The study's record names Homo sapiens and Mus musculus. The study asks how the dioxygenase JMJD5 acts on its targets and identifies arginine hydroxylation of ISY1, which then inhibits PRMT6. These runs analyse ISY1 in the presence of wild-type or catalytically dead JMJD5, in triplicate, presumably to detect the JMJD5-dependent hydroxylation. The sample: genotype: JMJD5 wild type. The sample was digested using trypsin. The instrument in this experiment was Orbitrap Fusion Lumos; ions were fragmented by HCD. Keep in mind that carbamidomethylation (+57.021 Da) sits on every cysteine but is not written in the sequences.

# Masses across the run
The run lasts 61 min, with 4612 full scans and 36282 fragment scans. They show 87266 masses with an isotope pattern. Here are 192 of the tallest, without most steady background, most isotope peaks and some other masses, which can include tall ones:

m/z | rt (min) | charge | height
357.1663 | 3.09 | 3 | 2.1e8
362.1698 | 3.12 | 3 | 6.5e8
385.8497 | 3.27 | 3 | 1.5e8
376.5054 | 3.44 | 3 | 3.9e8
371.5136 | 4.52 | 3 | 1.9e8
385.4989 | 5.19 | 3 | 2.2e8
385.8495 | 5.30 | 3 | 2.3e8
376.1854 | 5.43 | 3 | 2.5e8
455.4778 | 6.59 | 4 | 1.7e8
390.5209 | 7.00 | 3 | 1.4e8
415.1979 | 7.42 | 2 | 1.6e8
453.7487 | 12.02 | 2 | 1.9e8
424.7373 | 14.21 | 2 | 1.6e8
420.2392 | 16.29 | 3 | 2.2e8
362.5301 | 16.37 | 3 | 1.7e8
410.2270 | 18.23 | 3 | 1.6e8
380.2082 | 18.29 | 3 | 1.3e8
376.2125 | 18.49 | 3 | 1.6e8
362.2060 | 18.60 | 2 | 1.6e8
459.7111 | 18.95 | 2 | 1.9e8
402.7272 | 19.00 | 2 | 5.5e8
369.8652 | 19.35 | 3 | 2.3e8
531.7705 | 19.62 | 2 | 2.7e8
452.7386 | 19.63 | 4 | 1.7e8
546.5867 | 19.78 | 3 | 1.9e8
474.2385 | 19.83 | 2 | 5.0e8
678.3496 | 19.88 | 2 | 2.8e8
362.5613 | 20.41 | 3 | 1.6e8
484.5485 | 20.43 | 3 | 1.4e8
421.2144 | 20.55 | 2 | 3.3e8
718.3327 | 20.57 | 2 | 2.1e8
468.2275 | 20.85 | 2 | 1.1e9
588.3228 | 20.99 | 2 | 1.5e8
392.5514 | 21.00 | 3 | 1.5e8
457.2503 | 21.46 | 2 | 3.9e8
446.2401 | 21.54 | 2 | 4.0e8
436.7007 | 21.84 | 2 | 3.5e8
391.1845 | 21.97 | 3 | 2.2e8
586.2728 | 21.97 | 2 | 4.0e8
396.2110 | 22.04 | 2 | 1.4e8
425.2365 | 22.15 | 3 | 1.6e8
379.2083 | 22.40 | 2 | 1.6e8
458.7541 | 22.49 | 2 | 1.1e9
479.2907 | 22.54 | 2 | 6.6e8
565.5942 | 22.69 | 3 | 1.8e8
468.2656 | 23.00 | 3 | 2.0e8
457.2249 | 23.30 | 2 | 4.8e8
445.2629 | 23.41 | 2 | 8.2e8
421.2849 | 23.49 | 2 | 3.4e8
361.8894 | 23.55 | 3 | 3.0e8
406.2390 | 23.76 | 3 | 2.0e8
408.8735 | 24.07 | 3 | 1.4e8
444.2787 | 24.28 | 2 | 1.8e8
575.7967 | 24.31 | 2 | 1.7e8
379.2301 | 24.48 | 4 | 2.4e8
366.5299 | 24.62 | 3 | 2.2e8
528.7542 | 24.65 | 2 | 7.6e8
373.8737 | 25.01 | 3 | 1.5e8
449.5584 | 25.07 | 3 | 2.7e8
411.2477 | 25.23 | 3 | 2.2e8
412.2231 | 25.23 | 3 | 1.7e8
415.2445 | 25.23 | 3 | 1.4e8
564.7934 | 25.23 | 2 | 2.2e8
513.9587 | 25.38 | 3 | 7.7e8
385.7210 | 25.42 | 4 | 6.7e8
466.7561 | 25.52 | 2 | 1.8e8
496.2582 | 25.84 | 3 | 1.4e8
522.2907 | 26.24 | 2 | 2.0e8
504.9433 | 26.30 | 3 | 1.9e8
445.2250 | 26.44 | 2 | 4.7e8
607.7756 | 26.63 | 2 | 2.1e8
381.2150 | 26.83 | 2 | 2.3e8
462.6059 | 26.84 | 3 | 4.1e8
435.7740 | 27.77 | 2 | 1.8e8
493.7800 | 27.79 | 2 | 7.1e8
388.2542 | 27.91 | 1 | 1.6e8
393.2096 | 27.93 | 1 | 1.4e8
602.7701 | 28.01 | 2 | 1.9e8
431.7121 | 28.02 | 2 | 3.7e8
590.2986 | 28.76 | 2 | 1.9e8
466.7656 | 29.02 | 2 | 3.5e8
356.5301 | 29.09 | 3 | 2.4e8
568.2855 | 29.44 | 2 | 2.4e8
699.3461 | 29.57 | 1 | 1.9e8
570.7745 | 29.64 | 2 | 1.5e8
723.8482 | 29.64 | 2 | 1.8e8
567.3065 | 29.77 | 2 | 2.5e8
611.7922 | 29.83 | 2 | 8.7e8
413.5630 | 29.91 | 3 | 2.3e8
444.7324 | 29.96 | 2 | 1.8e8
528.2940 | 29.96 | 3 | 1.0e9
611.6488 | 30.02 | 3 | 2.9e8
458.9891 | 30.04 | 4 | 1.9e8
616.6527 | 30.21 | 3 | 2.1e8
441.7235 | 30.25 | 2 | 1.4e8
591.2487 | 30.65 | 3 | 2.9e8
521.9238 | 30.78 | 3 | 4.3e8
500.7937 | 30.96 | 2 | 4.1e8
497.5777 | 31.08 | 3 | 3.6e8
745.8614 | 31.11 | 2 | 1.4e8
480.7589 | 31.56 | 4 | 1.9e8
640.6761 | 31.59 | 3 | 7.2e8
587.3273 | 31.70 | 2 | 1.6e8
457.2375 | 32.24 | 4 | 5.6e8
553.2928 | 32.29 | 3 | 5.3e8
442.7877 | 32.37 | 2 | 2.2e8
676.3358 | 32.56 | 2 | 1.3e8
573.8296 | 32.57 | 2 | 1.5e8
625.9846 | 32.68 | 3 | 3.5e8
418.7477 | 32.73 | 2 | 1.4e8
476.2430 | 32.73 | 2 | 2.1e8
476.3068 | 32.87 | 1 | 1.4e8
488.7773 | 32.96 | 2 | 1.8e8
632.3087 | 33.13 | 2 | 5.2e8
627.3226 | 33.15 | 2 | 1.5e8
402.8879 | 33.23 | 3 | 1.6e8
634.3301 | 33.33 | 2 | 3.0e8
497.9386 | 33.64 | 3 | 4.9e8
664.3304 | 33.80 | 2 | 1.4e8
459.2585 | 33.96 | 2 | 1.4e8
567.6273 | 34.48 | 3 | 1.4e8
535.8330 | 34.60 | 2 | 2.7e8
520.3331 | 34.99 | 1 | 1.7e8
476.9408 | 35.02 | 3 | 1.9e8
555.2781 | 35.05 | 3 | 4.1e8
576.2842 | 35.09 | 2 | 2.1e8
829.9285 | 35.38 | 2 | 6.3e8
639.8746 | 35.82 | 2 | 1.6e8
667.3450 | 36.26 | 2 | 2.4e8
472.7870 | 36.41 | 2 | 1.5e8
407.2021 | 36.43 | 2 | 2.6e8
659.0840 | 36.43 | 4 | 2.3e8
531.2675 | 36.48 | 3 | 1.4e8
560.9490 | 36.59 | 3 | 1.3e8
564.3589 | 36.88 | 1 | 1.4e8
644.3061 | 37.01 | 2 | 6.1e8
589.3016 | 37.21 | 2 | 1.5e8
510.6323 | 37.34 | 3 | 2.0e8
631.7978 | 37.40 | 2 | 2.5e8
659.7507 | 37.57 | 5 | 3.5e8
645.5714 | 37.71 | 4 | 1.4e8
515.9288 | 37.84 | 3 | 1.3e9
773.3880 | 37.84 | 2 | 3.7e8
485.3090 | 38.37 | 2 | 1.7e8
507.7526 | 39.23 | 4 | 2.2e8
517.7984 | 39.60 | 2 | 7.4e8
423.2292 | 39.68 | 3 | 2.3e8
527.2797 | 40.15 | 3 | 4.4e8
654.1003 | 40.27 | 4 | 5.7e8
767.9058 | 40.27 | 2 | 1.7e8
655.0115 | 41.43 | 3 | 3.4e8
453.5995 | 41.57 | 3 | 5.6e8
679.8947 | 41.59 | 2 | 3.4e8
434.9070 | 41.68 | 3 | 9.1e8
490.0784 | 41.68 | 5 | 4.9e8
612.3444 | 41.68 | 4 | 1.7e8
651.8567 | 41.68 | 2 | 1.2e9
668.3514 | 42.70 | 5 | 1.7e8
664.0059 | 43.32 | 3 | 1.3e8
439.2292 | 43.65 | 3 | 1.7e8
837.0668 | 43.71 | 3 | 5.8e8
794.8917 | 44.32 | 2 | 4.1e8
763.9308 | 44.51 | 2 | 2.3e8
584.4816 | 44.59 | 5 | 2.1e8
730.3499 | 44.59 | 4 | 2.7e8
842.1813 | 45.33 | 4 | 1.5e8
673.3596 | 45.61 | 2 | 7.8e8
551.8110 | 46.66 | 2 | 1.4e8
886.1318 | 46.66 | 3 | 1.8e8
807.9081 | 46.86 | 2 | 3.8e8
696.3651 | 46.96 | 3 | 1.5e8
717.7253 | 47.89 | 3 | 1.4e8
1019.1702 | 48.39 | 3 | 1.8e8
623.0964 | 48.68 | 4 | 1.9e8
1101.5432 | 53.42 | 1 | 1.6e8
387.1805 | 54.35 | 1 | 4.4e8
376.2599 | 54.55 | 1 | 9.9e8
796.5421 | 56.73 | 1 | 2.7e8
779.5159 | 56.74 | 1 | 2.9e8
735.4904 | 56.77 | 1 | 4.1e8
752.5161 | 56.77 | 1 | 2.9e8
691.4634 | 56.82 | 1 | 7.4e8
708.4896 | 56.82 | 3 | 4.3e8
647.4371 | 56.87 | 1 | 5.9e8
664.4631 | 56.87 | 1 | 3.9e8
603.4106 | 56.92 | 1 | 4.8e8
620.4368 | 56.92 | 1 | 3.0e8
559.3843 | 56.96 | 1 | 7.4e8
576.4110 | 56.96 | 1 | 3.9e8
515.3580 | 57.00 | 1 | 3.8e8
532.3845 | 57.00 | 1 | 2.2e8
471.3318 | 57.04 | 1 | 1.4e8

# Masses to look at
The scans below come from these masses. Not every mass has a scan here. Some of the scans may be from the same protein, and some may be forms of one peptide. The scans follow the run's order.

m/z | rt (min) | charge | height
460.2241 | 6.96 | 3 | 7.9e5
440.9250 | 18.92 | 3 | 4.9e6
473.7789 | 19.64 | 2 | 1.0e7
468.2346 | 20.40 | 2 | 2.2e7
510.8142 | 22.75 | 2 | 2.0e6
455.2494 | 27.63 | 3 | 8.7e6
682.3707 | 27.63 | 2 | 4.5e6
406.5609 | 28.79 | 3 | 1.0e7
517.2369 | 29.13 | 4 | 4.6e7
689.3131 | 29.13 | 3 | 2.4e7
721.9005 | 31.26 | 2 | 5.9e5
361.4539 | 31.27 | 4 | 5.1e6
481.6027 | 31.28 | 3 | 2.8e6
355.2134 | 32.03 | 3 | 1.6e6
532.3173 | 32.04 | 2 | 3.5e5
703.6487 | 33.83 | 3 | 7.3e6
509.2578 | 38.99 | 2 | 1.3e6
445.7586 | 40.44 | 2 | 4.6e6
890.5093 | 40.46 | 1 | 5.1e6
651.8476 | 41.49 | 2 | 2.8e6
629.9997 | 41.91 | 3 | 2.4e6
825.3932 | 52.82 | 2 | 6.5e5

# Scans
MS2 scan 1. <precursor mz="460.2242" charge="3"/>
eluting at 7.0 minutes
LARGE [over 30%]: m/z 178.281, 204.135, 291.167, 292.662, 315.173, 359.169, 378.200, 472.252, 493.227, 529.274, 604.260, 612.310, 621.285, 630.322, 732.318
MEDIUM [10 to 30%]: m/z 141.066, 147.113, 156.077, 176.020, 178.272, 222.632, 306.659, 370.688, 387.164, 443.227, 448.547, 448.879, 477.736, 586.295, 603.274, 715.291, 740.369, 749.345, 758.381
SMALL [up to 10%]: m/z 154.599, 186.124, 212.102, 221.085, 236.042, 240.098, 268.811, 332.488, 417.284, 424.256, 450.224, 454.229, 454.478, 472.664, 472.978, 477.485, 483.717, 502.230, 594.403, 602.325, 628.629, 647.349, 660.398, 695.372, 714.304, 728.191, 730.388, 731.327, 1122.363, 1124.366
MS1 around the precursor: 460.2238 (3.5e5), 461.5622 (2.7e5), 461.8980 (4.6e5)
Fragment annotation: [(147.113, "y1"), (186.124, "y2-H2O"), (204.135, "y2"), (291.167, "y3"), (306.659, "b6-H2O(2+)"), (359.169, "b3"), (370.688, "b7-H2O(2+)"), (378.200, "y4"), (472.252, "b4"), (493.227, "y5"), (529.274, "b5"), (602.325, "a6"), (603.274, "y6-H2O"), (604.260, "y6-NH3"), (612.310, "b6-H2O"), (621.285, "y6"), (630.322, "b6"), (730.388, "a7"), (731.327, "y7-H2O"), (732.318, "y7-NH3"), (740.369, "b7-H2O"), (749.345, "y7"), (758.381, "b7")]
Top candidate: SRDLGTQQDSSGK (confidence 0.99)
Protein: Little elongation complex subunit 1 (ICE1, Q9Y2F5)

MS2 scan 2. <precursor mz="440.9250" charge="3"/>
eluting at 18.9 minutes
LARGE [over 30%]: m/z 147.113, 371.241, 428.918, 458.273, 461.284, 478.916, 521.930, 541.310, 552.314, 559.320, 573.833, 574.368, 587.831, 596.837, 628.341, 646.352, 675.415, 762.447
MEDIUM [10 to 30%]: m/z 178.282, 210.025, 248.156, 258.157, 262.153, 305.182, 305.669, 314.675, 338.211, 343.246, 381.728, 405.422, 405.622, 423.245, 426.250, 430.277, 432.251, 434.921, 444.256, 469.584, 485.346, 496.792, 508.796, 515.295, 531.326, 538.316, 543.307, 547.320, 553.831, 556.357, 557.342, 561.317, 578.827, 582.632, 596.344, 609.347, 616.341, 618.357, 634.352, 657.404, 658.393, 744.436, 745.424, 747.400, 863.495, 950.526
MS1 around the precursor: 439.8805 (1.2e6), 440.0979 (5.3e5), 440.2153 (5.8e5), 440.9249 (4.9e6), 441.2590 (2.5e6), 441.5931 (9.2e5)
Fragment annotation: [(147.113, "y1"), (258.157, "b2"), (305.182, "y3"), (314.675, "b6-H2O(2+)"), (338.211, "y6(2+)"), (343.246, "a3"), (371.241, "b3"), (381.728, "y7(2+)"), (423.245, "y8-H2O(2+)"), (430.277, "a4"), (432.251, "y8(2+)"), (434.921, "p-H2O(3+)"), (444.256, "y4-NH3"), (458.273, "b4"), (461.284, "y4"), (508.796, "b9(2+)"), (531.326, "a5"), (541.310, "b5-H2O"), (543.307, "b10-H2O(2+)"), (552.314, "b10(2+)"), (556.357, "y5-H2O"), (557.342, "y5-NH3"), (559.320, "b5"), (573.833, "y11-H2O(2+)"), (574.368, "y5"), (578.827, "b11-H2O(2+)"), (587.831, "b11(2+)"), (618.357, "a6"), (628.341, "b6-H2O"), (646.352, "b6"), (657.404, "y6-H2O"), (658.393, "y6-NH3"), (675.415, "y6"), (744.436, "y7-H2O"), (745.424, "y7-NH3"), (747.400, "b7"), (762.447, "y7"), (863.495, "y8"), (950.526, "y9")]
Top candidate: RTLSTSTLRSAK (confidence 0.99)
Protein: Little elongation complex subunit 1 (ICE1, Q9Y2F5)

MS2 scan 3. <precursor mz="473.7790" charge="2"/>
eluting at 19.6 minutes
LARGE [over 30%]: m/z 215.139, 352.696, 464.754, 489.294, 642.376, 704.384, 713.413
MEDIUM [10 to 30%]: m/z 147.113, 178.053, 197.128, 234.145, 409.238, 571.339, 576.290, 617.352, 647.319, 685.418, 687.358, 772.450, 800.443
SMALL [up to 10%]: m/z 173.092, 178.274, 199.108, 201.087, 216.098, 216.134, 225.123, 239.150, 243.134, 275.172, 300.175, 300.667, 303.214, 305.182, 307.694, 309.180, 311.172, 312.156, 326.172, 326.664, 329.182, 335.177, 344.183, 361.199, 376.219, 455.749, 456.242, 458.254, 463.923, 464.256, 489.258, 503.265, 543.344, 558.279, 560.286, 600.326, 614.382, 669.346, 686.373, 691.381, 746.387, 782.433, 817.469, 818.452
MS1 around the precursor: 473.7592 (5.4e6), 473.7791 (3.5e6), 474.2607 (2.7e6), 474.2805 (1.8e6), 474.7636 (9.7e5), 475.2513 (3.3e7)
Fragment annotation: [(147.113, "y1"), (216.134, "y2-H2O"), (234.145, "y2"), (239.150, "b2-NH3"), (305.182, "y3"), (376.219, "y4"), (458.254, "b4"), (543.344, "a5"), (571.339, "b5"), (614.382, "a6"), (642.376, "b6"), (685.418, "a7"), (691.381, "y7"), (713.413, "b7"), (772.450, "a8"), (782.433, "b8-H2O"), (800.443, "b8")]
Top candidate: VRAMLAASK (confidence 0.99)
Protein: Splicing factor, suppressor of white-apricot homolog (SFSWAP, Q12872)

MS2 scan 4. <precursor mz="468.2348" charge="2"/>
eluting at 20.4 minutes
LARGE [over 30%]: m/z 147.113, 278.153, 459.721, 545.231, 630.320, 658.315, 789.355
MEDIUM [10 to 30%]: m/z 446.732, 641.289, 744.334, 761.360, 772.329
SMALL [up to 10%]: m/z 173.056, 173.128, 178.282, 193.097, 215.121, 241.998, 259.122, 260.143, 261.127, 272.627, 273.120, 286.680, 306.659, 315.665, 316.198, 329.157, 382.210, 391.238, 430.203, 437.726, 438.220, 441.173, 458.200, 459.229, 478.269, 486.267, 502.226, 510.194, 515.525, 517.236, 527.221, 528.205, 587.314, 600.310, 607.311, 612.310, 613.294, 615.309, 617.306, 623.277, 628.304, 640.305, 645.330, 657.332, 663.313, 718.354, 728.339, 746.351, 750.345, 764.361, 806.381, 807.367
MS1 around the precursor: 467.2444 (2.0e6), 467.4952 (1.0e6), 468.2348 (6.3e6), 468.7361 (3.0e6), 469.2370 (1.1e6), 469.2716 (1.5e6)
Fragment annotation: [(147.113, "y1"), (173.056, "b1"), (260.143, "y2-H2O"), (261.127, "y2-NH3"), (273.120, "b4(2+)"), (278.153, "y2"), (329.157, "b2"), (382.210, "y6(2+)"), (391.238, "y3"), (430.203, "a3"), (441.173, "b3-NH3"), (458.200, "b3"), (459.229, "p-H2O(2+)"), (459.721, "p-NH3(2+)"), (478.269, "y4"), (486.267, "internal RESI"), (517.236, "a4"), (527.221, "b4-H2O"), (528.205, "b4-NH3"), (545.231, "b4"), (607.311, "y5"), (630.320, "a5"), (640.305, "b5-H2O"), (641.289, "b5-NH3"), (658.315, "b5"), (761.360, "a6"), (772.329, "b6-NH3"), (789.355, "b6")]
Top candidate: (carb)-ERESIMK (confidence 0.85) / other (confidence 0.15)
Protein: Eukaryotic initiation factor 4A-III (EIF4A3, P38919)

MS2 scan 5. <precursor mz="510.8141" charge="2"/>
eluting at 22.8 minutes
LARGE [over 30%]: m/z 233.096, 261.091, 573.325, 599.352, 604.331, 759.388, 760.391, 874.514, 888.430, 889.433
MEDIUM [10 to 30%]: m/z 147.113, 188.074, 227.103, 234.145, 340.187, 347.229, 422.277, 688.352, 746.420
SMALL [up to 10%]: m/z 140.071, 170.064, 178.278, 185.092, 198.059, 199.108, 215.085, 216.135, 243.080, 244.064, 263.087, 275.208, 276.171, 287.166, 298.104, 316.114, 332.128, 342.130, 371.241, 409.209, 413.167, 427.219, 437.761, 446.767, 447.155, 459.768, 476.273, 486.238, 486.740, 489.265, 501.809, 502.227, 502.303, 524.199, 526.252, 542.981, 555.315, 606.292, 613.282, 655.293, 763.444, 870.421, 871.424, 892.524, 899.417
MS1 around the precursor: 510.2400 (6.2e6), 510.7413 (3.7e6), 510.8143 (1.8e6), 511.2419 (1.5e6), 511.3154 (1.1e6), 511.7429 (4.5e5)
Fragment annotation: [(147.113, "y1"), (275.208, "y2"), (371.241, "b3"), (422.277, "y3"), (437.761, "b7(2+)"), (501.809, "p-H2O(2+)"), (502.303, "p-NH3(2+)"), (599.352, "b5"), (746.420, "b6"), (874.514, "b7")]
Top candidate: ITRLDFKK (confidence 0.90)
Protein: Band 4.1-like protein 5 (EPB41L5, Q9HCM4)
Probable second peptide in the scan: MEADPELSK, charge 2, m/z 510.24; its peaks: y2 234.145, b2 261.091, b3 332.128, y3 347.229, b4 447.155, y4 476.273, y5 573.325, y6 688.352, y7 759.388, y8 888.430

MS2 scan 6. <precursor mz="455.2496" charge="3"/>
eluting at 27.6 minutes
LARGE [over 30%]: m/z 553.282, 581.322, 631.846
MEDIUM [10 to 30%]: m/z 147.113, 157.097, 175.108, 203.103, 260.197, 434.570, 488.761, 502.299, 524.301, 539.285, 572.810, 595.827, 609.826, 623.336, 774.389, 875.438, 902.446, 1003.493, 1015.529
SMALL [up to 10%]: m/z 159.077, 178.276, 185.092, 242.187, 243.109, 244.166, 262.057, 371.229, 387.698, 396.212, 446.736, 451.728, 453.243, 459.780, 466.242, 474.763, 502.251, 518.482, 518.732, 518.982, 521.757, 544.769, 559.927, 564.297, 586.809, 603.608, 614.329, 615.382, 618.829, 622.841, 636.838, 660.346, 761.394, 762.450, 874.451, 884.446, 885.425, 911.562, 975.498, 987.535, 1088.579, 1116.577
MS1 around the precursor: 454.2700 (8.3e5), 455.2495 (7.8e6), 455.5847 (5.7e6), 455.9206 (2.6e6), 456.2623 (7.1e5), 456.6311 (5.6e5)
Fragment annotation: [(147.113, "y1"), (175.108, "a2"), (185.092, "b2-H2O"), (203.103, "b2"), (242.187, "y2-H2O"), (243.109, "internal NQ"), (260.197, "y2"), (371.229, "y3-NH3"), (459.780, "y7(2+)"), (502.299, "y4"), (524.301, "y8(2+)"), (572.810, "y9-NH3(2+)"), (581.322, "y9(2+)"), (615.382, "y5"), (622.841, "y10-H2O(2+)"), (623.336, "y10-NH3(2+)"), (631.846, "y10(2+)"), (762.450, "y6")]
Top candidate: TTNERFLNQIK (confidence 0.99)
Protein: Small ribosomal subunit protein mS29 (DAP3, P51398)

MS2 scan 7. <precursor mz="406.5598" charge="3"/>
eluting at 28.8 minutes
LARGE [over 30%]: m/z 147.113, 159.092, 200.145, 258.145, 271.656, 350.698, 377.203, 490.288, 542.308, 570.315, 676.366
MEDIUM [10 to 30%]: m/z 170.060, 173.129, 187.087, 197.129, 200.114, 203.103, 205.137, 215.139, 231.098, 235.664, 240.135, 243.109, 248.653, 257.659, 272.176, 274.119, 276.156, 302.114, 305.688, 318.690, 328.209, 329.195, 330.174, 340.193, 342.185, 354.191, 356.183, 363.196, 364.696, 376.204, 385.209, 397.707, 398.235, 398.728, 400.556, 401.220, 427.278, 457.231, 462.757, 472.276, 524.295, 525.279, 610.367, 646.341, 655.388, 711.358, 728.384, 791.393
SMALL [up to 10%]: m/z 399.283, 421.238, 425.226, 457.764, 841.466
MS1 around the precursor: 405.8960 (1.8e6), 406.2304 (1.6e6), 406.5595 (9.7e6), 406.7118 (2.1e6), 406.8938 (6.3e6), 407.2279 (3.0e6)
Fragment annotation: [(147.113, "y1"), (159.092, "imm. W"), (197.129, "internal LT-H2O"), (200.114, "b1"), (203.103, "internal TE-CO"), (205.137, "b3-H2O(2+)"), (215.139, "internal LT"), (231.098, "internal TE"), (258.145, "y2-H2O"), (271.656, "b4(2+)"), (274.119, "internal DW-CO"), (276.156, "y2"), (302.114, "internal DW"), (328.209, "b2"), (330.174, "y5-NH3(2+)"), (340.193, "y8(3+)"), (356.183, "b5-NH3(2+)"), (364.696, "b5(2+)"), (377.203, "y3"), (399.283, "a3"), (400.556, "p-H2O(3+)"), (401.220, "internal WLT"), (421.238, "b6(2+)"), (427.278, "b3"), (462.757, "b7-H2O(2+)"), (472.276, "y4-H2O"), (490.288, "y4"), (524.295, "b4-H2O"), (525.279, "b4-NH3"), (542.308, "b4"), (676.366, "y5"), (711.358, "b5-NH3"), (728.384, "b5"), (791.393, "y6"), (841.466, "b6")]
Top candidate: (carb)-RKVDWLTEK (confidence 0.90)
Protein: Eukaryotic initiation factor 4A-III (EIF4A3, P38919) (or a close relative)

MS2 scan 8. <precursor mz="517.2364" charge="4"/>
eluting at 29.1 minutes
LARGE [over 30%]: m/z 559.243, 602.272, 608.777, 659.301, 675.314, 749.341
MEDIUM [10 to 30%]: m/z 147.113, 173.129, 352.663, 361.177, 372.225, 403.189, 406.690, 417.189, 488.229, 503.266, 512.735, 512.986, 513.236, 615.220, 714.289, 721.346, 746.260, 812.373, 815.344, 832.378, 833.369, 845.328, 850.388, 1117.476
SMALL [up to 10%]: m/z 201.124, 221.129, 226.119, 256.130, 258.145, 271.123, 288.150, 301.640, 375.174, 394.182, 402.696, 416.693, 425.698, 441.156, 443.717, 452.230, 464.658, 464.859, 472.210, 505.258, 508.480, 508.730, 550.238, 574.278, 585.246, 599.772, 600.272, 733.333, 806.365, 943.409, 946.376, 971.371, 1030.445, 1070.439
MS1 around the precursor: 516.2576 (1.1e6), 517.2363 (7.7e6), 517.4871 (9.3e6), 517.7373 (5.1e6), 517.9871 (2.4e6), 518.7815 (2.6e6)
Fragment annotation: [(147.113, "y1"), (173.129, "internal TV-CO"), (201.124, "internal TV"), (226.119, "internal PQ"), (258.145, "y2-NH3"), (271.123, "b2-NH3"), (288.150, "b2"), (301.640, "b5(2+)"), (372.225, "y3"), (375.174, "b6(2+)"), (406.690, "y7(2+)"), (416.693, "b7-H2O(2+)"), (417.189, "b3"), (425.698, "b7(2+)"), (441.156, "internal MHGD"), (472.210, "y8(2+)"), (488.229, "b4"), (503.266, "y4"), (512.735, "p-H2O(4+)"), (512.986, "p-NH3(4+)"), (513.236, "p-NH3(4+) isotope"), (550.238, "y10-H2O(2+)"), (559.243, "y10(2+)"), (574.278, "a5"), (585.246, "b5-NH3"), (599.772, "y11-H2O(2+)"), (600.272, "y11-H2O(2+) isotope"), (602.272, "b5"), (608.777, "y11(2+)"), (659.301, "y12(2+)"), (675.314, "y6"), (721.346, "a6"), (749.341, "b6"), (812.373, "y7"), (832.378, "b7-H2O"), (833.369, "b7-NH3"), (850.388, "b7"), (943.409, "y8"), (1030.445, "y9"), (1117.476, "y10")]
Top candidate: MREANFTVSSMHGDMPQK (confidence 0.99)
Protein: Eukaryotic initiation factor 4A-III (EIF4A3, P38919)

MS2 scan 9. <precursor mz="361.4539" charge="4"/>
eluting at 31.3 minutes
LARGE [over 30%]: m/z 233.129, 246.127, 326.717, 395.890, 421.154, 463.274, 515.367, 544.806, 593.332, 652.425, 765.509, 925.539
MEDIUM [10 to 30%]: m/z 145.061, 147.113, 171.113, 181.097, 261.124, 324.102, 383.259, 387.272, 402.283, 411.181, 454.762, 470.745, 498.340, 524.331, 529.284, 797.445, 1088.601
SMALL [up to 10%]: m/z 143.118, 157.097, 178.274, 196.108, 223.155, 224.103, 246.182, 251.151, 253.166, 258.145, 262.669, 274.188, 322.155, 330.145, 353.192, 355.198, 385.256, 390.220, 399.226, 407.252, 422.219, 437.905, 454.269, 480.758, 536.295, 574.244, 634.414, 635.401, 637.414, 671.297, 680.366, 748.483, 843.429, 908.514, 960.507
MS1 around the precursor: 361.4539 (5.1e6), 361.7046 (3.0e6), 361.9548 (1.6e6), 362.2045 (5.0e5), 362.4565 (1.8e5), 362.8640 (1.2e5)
Fragment annotation: [(143.118, "a2"), (145.061, "internal GS"), (147.113, "y1"), (171.113, "b2"), (223.155, "internal LH-CO"), (233.129, "internal PY-CO"), (246.182, "y2"), (251.151, "internal LH"), (258.145, "b3"), (261.124, "internal PY"), (324.102, "internal YC"), (326.717, "y5(2+)"), (355.198, "b4"), (383.259, "y6(2+)"), (385.256, "y3-NH3"), (395.890, "y9(3+)"), (402.283, "y3"), (407.252, "internal HLR"), (411.181, "internal CLH"), (421.154, "internal PYC"), (454.762, "y7-NH3(2+)"), (463.274, "y7(2+)"), (498.340, "y4-NH3"), (515.367, "y4"), (536.295, "y8-NH3(2+)"), (544.806, "y8(2+)"), (574.244, "internal YCLH"), (593.332, "y9(2+)"), (635.401, "y5-NH3"), (652.425, "y5"), (671.297, "internal PYCLH"), (748.483, "y6-NH3"), (765.509, "y6"), (908.514, "y7-NH3"), (925.539, "y7"), (1088.601, "y8")]
Top candidate: IGSPYCLHLRVK (confidence 0.99)
Protein: Band 4.1-like protein 5 (EPB41L5, Q9HCM4)

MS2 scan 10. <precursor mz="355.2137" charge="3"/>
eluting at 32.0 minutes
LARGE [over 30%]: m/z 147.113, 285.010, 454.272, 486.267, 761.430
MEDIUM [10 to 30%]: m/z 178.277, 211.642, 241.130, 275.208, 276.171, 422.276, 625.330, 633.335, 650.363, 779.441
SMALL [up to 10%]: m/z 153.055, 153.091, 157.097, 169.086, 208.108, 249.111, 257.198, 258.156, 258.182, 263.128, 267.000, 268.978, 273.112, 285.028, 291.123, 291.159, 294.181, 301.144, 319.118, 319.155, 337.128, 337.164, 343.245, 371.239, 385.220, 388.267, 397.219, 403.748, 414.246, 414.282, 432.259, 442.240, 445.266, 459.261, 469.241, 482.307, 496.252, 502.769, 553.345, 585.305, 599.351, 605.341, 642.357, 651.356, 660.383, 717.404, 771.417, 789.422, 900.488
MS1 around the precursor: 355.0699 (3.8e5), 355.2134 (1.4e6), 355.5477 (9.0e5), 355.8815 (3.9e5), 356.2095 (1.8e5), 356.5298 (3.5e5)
Relative to scan 5, the neutral mass is about 43.01 Da heavier. Recurring here: scan 5's y1, y2 and y3. Shifted by that mass, divided by the ion's charge: scan 5's b3 to 414.246, b5 to 642.357, b6 to 789.422, b7(2+) to 459.261.
Fragment annotation: [(147.113, "y1"), (157.097, "b1"), (211.642, "y3(2+)"), (257.198, "y2-H2O"), (258.182, "y2-NH3"), (275.208, "y2"), (371.239, "internal TRL"), (385.220, "internal RLD"), (397.219, "b3-NH3"), (403.748, "y6(2+)"), (414.246, "b3"), (422.276, "y3"), (445.266, "y7-H2O(2+)"), (454.272, "y7(2+)"), (459.261, "b7(2+)"), (486.267, "internal TRLD"), (625.330, "b5-NH3"), (642.357, "b5"), (761.430, "a6"), (771.417, "b6-H2O"), (789.422, "b6"), (900.488, "b7-NH3")]
Top candidate: (carb)-ITRLDFKK (confidence 0.90)
Protein: Band 4.1-like protein 5 (EPB41L5, Q9HCM4)

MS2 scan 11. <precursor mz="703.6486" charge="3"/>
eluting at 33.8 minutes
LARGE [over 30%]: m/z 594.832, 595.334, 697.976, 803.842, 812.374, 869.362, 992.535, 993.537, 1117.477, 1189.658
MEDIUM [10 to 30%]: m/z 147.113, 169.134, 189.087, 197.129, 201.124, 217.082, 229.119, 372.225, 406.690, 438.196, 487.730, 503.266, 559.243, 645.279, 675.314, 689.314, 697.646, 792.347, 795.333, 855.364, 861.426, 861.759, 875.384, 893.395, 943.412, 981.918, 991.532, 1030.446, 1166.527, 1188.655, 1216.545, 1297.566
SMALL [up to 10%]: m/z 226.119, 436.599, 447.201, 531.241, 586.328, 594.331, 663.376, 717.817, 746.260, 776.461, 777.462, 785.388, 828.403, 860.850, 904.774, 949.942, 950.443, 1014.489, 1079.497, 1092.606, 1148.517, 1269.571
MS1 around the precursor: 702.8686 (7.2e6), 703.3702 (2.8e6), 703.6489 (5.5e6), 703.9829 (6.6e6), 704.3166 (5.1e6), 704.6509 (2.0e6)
Relative to scan 8, this peptide measures about 43.01 Da heavier. Shared peaks include that scan's y4, y6, y7, y7(2+), y8, y9, y10 and y10(2+). Moved by the same mass, divided by the ion's charge: that scan's b5 to 645.279, b6 to 792.347, b7 to 893.395, b7(2+) to 447.201.
Fragment annotation: [(147.113, "y1"), (201.124, "internal TV"), (226.119, "internal PQ"), (372.225, "y3"), (406.690, "y7(2+)"), (438.196, "b7-H2O(2+)"), (447.201, "b7(2+)"), (487.730, "b8-H2O(2+)"), (503.266, "y4"), (559.243, "y10(2+)"), (645.279, "b5"), (675.314, "y6"), (697.646, "p-H2O(3+)"), (697.976, "p-NH3(3+)"), (717.817, "b12(2+)"), (792.347, "b6"), (803.842, "b14(2+)"), (812.374, "y7"), (860.850, "b15-NH3(2+)"), (869.362, "b15(2+)"), (875.384, "b7-H2O"), (893.395, "b7"), (943.412, "y8"), (981.918, "b17(2+)"), (1030.446, "y9"), (1079.497, "b9"), (1117.477, "y10"), (1148.517, "b10-H2O"), (1166.527, "b10"), (1216.545, "y11"), (1269.571, "a11"), (1297.566, "b11")]
Top candidate: (carb)-MREANFTVSSMHGDMPQK (confidence 0.60) / other (confidence 0.40)
Protein: Eukaryotic initiation factor 4A-III (EIF4A3, P38919), if the peptide is right

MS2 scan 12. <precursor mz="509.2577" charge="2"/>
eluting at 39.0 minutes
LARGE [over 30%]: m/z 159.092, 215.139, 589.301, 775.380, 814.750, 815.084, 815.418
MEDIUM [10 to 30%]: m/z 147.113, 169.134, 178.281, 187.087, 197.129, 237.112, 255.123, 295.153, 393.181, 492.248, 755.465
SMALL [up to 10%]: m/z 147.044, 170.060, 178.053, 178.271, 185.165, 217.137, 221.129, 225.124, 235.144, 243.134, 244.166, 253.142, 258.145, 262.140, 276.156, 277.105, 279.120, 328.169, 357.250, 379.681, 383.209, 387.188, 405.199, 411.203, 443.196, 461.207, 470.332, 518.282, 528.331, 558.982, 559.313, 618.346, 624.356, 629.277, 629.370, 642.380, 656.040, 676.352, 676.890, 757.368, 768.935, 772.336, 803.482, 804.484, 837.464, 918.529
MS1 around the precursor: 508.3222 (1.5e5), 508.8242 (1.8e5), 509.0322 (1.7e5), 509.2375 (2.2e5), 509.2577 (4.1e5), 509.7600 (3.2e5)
Fragment annotation: [(147.113, "y1"), (159.092, "imm. W"), (169.134, "internal PV-CO"), (197.129, "internal PV"), (215.139, "a2"), (225.124, "b2-H2O"), (243.134, "b2"), (262.140, "y2"), (295.153, "y5(2+)"), (328.169, "internal PVM"), (379.681, "y6-NH3(2+)"), (383.209, "internal WPV"), (393.181, "y3"), (411.203, "b3-H2O"), (443.196, "internal PVMD"), (492.248, "y4"), (589.301, "y5"), (757.368, "y6-H2O"), (775.380, "y6")]
Top candidate: ELWPVMDK (confidence 0.99)
Protein: Little elongation complex subunit 1 (ICE1, Q9Y2F5)

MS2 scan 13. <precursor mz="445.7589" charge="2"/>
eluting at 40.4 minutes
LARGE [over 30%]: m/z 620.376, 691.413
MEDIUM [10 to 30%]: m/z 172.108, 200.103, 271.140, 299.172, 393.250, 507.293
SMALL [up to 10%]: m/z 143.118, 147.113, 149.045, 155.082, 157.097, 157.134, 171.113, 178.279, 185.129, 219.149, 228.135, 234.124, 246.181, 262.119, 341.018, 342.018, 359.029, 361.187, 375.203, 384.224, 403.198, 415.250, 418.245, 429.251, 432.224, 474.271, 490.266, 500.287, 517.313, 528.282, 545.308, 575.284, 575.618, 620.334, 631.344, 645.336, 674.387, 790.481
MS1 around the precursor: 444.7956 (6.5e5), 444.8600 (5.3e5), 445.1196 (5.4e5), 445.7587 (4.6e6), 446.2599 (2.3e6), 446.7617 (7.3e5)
Fragment annotation: [(143.118, "internal VA-CO"), (147.113, "y1"), (157.134, "internal AI-CO"), (171.113, "internal VA"), (172.108, "a2"), (185.129, "internal AI"), (200.103, "b2"), (228.135, "internal IN"), (234.124, "internal NF-CO"), (246.181, "y2"), (262.119, "internal NF"), (271.140, "b3"), (299.172, "internal AIN"), (361.187, "internal NFV"), (375.203, "internal INF"), (384.224, "b4"), (393.250, "y3"), (474.271, "internal INFV"), (490.266, "y4-NH3"), (507.293, "y4"), (620.376, "y5"), (645.336, "b6"), (674.387, "y6-NH3"), (691.413, "y6"), (790.481, "y7")]
Top candidate: (carb)-GVAINFVK (confidence 0.85) / other (confidence 0.15)
Protein: Eukaryotic initiation factor 4A-III (EIF4A3, P38919)

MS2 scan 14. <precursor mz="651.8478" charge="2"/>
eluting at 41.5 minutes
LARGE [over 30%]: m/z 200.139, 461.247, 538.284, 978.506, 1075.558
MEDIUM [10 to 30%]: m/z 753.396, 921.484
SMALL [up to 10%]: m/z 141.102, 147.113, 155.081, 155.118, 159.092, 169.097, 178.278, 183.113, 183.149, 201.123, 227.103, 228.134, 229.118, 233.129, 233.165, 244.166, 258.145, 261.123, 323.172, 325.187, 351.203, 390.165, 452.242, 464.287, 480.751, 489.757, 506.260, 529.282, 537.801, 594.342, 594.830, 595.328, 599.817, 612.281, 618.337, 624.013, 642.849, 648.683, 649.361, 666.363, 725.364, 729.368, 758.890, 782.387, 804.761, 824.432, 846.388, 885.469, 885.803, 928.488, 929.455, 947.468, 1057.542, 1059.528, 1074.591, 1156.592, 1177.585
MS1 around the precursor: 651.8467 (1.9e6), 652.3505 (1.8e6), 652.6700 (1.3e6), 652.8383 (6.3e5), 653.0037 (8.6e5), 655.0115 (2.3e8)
Fragment annotation: [(141.102, "internal PA-CO"), (147.113, "y1"), (155.081, "internal PG"), (169.097, "internal PA"), (200.139, "a2"), (228.134, "b2"), (323.172, "internal PGPA"), (325.187, "b3"), (351.203, "y3"), (452.242, "y9-H2O(2+)"), (461.247, "y9(2+)"), (464.287, "y4"), (480.751, "y10-H2O(2+)"), (489.757, "y10(2+)"), (529.282, "y11-H2O(2+)"), (538.284, "y11(2+)"), (594.830, "y12(2+)"), (595.328, "y5"), (666.363, "y6"), (753.396, "y7"), (824.432, "y8"), (921.484, "y9"), (978.506, "y10"), (1057.542, "y11-H2O"), (1075.558, "y11"), (1156.592, "b12")]
Top candidate: NLPGPASAMIGFK (confidence 0.99)
Protein: Little elongation complex subunit 1 (ICE1, Q9Y2F5)

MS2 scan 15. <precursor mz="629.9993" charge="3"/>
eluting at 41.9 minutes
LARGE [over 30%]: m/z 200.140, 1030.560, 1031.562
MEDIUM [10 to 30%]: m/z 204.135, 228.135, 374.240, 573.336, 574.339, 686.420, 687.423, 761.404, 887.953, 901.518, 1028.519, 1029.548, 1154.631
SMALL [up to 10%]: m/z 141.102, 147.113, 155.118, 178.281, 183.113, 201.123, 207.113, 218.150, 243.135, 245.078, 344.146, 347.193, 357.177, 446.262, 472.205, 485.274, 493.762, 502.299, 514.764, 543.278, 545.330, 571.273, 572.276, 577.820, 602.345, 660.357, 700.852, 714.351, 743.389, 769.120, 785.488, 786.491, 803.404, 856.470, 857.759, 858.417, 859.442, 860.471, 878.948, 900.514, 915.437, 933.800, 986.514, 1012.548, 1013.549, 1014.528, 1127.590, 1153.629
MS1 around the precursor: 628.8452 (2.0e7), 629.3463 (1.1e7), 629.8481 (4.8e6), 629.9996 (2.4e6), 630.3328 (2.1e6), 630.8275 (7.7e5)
Fragment annotation: [(147.113, "y1"), (200.140, "a3"), (201.123, "y2-NH3"), (218.150, "y2"), (228.135, "b3"), (347.193, "y3"), (446.262, "y4"), (514.764, "b10(2+)"), (545.330, "y5"), (660.357, "y6"), (743.389, "y7-H2O"), (761.404, "y7"), (856.470, "b8"), (859.442, "y16(2+)"), (860.471, "y8"), (878.948, "y17-H2O(2+)"), (887.953, "y17(2+)"), (1028.519, "b10"), (1127.590, "b11")]
Top candidate: IGGIRMLDGDVTDVVEAK (confidence 0.99)
Protein: Proprotein convertase subtilisin/kexin type 6 (PCSK6, P29122)
Probable second peptide in the scan: NIEDVIAQGIGK, charge 2, m/z 628.84; its peaks: y2 204.135, b3 357.177, y4 374.240, b4 472.205, y5 502.299, b5 571.273, y6 573.336, y7 686.420, y8 785.488, y9 900.514

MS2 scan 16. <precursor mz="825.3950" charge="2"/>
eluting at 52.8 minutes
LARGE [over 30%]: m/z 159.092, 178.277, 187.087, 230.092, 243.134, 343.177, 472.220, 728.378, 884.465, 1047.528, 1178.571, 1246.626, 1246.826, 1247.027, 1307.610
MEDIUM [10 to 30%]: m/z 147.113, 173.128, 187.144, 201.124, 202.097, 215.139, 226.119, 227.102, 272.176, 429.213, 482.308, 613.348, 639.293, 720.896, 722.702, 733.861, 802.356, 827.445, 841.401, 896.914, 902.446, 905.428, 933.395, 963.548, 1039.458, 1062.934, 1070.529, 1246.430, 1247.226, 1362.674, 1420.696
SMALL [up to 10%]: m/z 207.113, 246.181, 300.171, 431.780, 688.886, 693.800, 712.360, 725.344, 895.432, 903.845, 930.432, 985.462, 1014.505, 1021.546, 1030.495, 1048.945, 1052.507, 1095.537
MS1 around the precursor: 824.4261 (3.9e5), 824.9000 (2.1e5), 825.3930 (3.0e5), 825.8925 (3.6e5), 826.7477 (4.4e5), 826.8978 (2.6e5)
Fragment annotation: [(147.113, "y1"), (159.092, "imm. W"), (202.097, "a1"), (215.139, "internal LE-CO"), (230.092, "b1"), (243.134, "internal LE"), (246.181, "y2"), (343.177, "b2"), (472.220, "b3"), (482.308, "y4"), (613.348, "y5"), (693.800, "b11-H2O(2+)"), (728.378, "y6"), (827.445, "y7"), (884.465, "y8"), (1030.495, "y9-NH3"), (1047.528, "y9"), (1178.571, "y10"), (1307.610, "y11"), (1420.696, "y12")]
Top candidate: (carb)-WLEMYGVDMHVVK (confidence 0.90)
Protein: Band 4.1-like protein 5 (EPB41L5, Q9HCM4)

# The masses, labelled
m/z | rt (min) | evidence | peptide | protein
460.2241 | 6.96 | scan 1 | SRDLGTQQDSSGK | ICE1
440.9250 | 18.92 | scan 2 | RTLSTSTLRSAK | ICE1
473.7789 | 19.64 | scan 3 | VRAMLAASK | SFSWAP
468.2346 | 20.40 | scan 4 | (carb)-ERESIMK | EIF4A3
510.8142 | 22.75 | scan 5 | ITRLDFKK | EPB41L5
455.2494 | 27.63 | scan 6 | TTNERFLNQIK | DAP3
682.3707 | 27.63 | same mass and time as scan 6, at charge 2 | TTNERFLNQIK | DAP3
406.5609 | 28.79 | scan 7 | (carb)-RKVDWLTEK | EIF4A3 (or a close relative)
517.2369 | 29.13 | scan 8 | MREANFTVSSMHGDMPQK | EIF4A3
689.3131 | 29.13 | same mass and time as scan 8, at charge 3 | MREANFTVSSMHGDMPQK | EIF4A3
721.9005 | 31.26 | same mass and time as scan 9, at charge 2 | IGSPYCLHLRVK | EPB41L5
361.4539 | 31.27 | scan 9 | IGSPYCLHLRVK | EPB41L5
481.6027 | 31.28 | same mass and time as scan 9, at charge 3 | IGSPYCLHLRVK | EPB41L5
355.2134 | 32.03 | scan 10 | (carb)-ITRLDFKK | EPB41L5
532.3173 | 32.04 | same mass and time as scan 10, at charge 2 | (carb)-ITRLDFKK | EPB41L5
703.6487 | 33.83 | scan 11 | (carb)-MREANFTVSSMHGDMPQK (uncertain) | EIF4A3, if the peptide is right
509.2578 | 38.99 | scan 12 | ELWPVMDK | ICE1
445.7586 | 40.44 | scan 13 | (carb)-GVAINFVK | EIF4A3
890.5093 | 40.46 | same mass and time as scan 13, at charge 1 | (carb)-GVAINFVK | EIF4A3
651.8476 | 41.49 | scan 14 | NLPGPASAMIGFK | ICE1
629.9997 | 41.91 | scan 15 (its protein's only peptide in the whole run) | IGGIRMLDGDVTDVVEAK | PCSK6 (rests on one peptide)
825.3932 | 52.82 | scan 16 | (carb)-WLEMYGVDMHVVK | EPB41L5

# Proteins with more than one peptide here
- Scans 1, 2, 12 and 14: 4 peptides of Little elongation complex subunit 1 (ICE1, Q9Y2F5). These scans cover residues 1785-1797, 1822-1846 and 2140-2147 of its 2266 residues.
- Scans 4, 7, 8 and 13: 4 peptides of Eukaryotic initiation factor 4A-III (EIF4A3, P38919). These scans cover residues 288-321 and 375-382 of its 411 residues. 1 of the peptides could also come from a close relative. Scan 11 may belong here too.
- Scans 5, 9, 10 and 16: 3 peptides of Band 4.1-like protein 5 (EPB41L5, Q9HCM4). These scans cover residues 110-121, 226-238 and 271-278 of its 733 residues.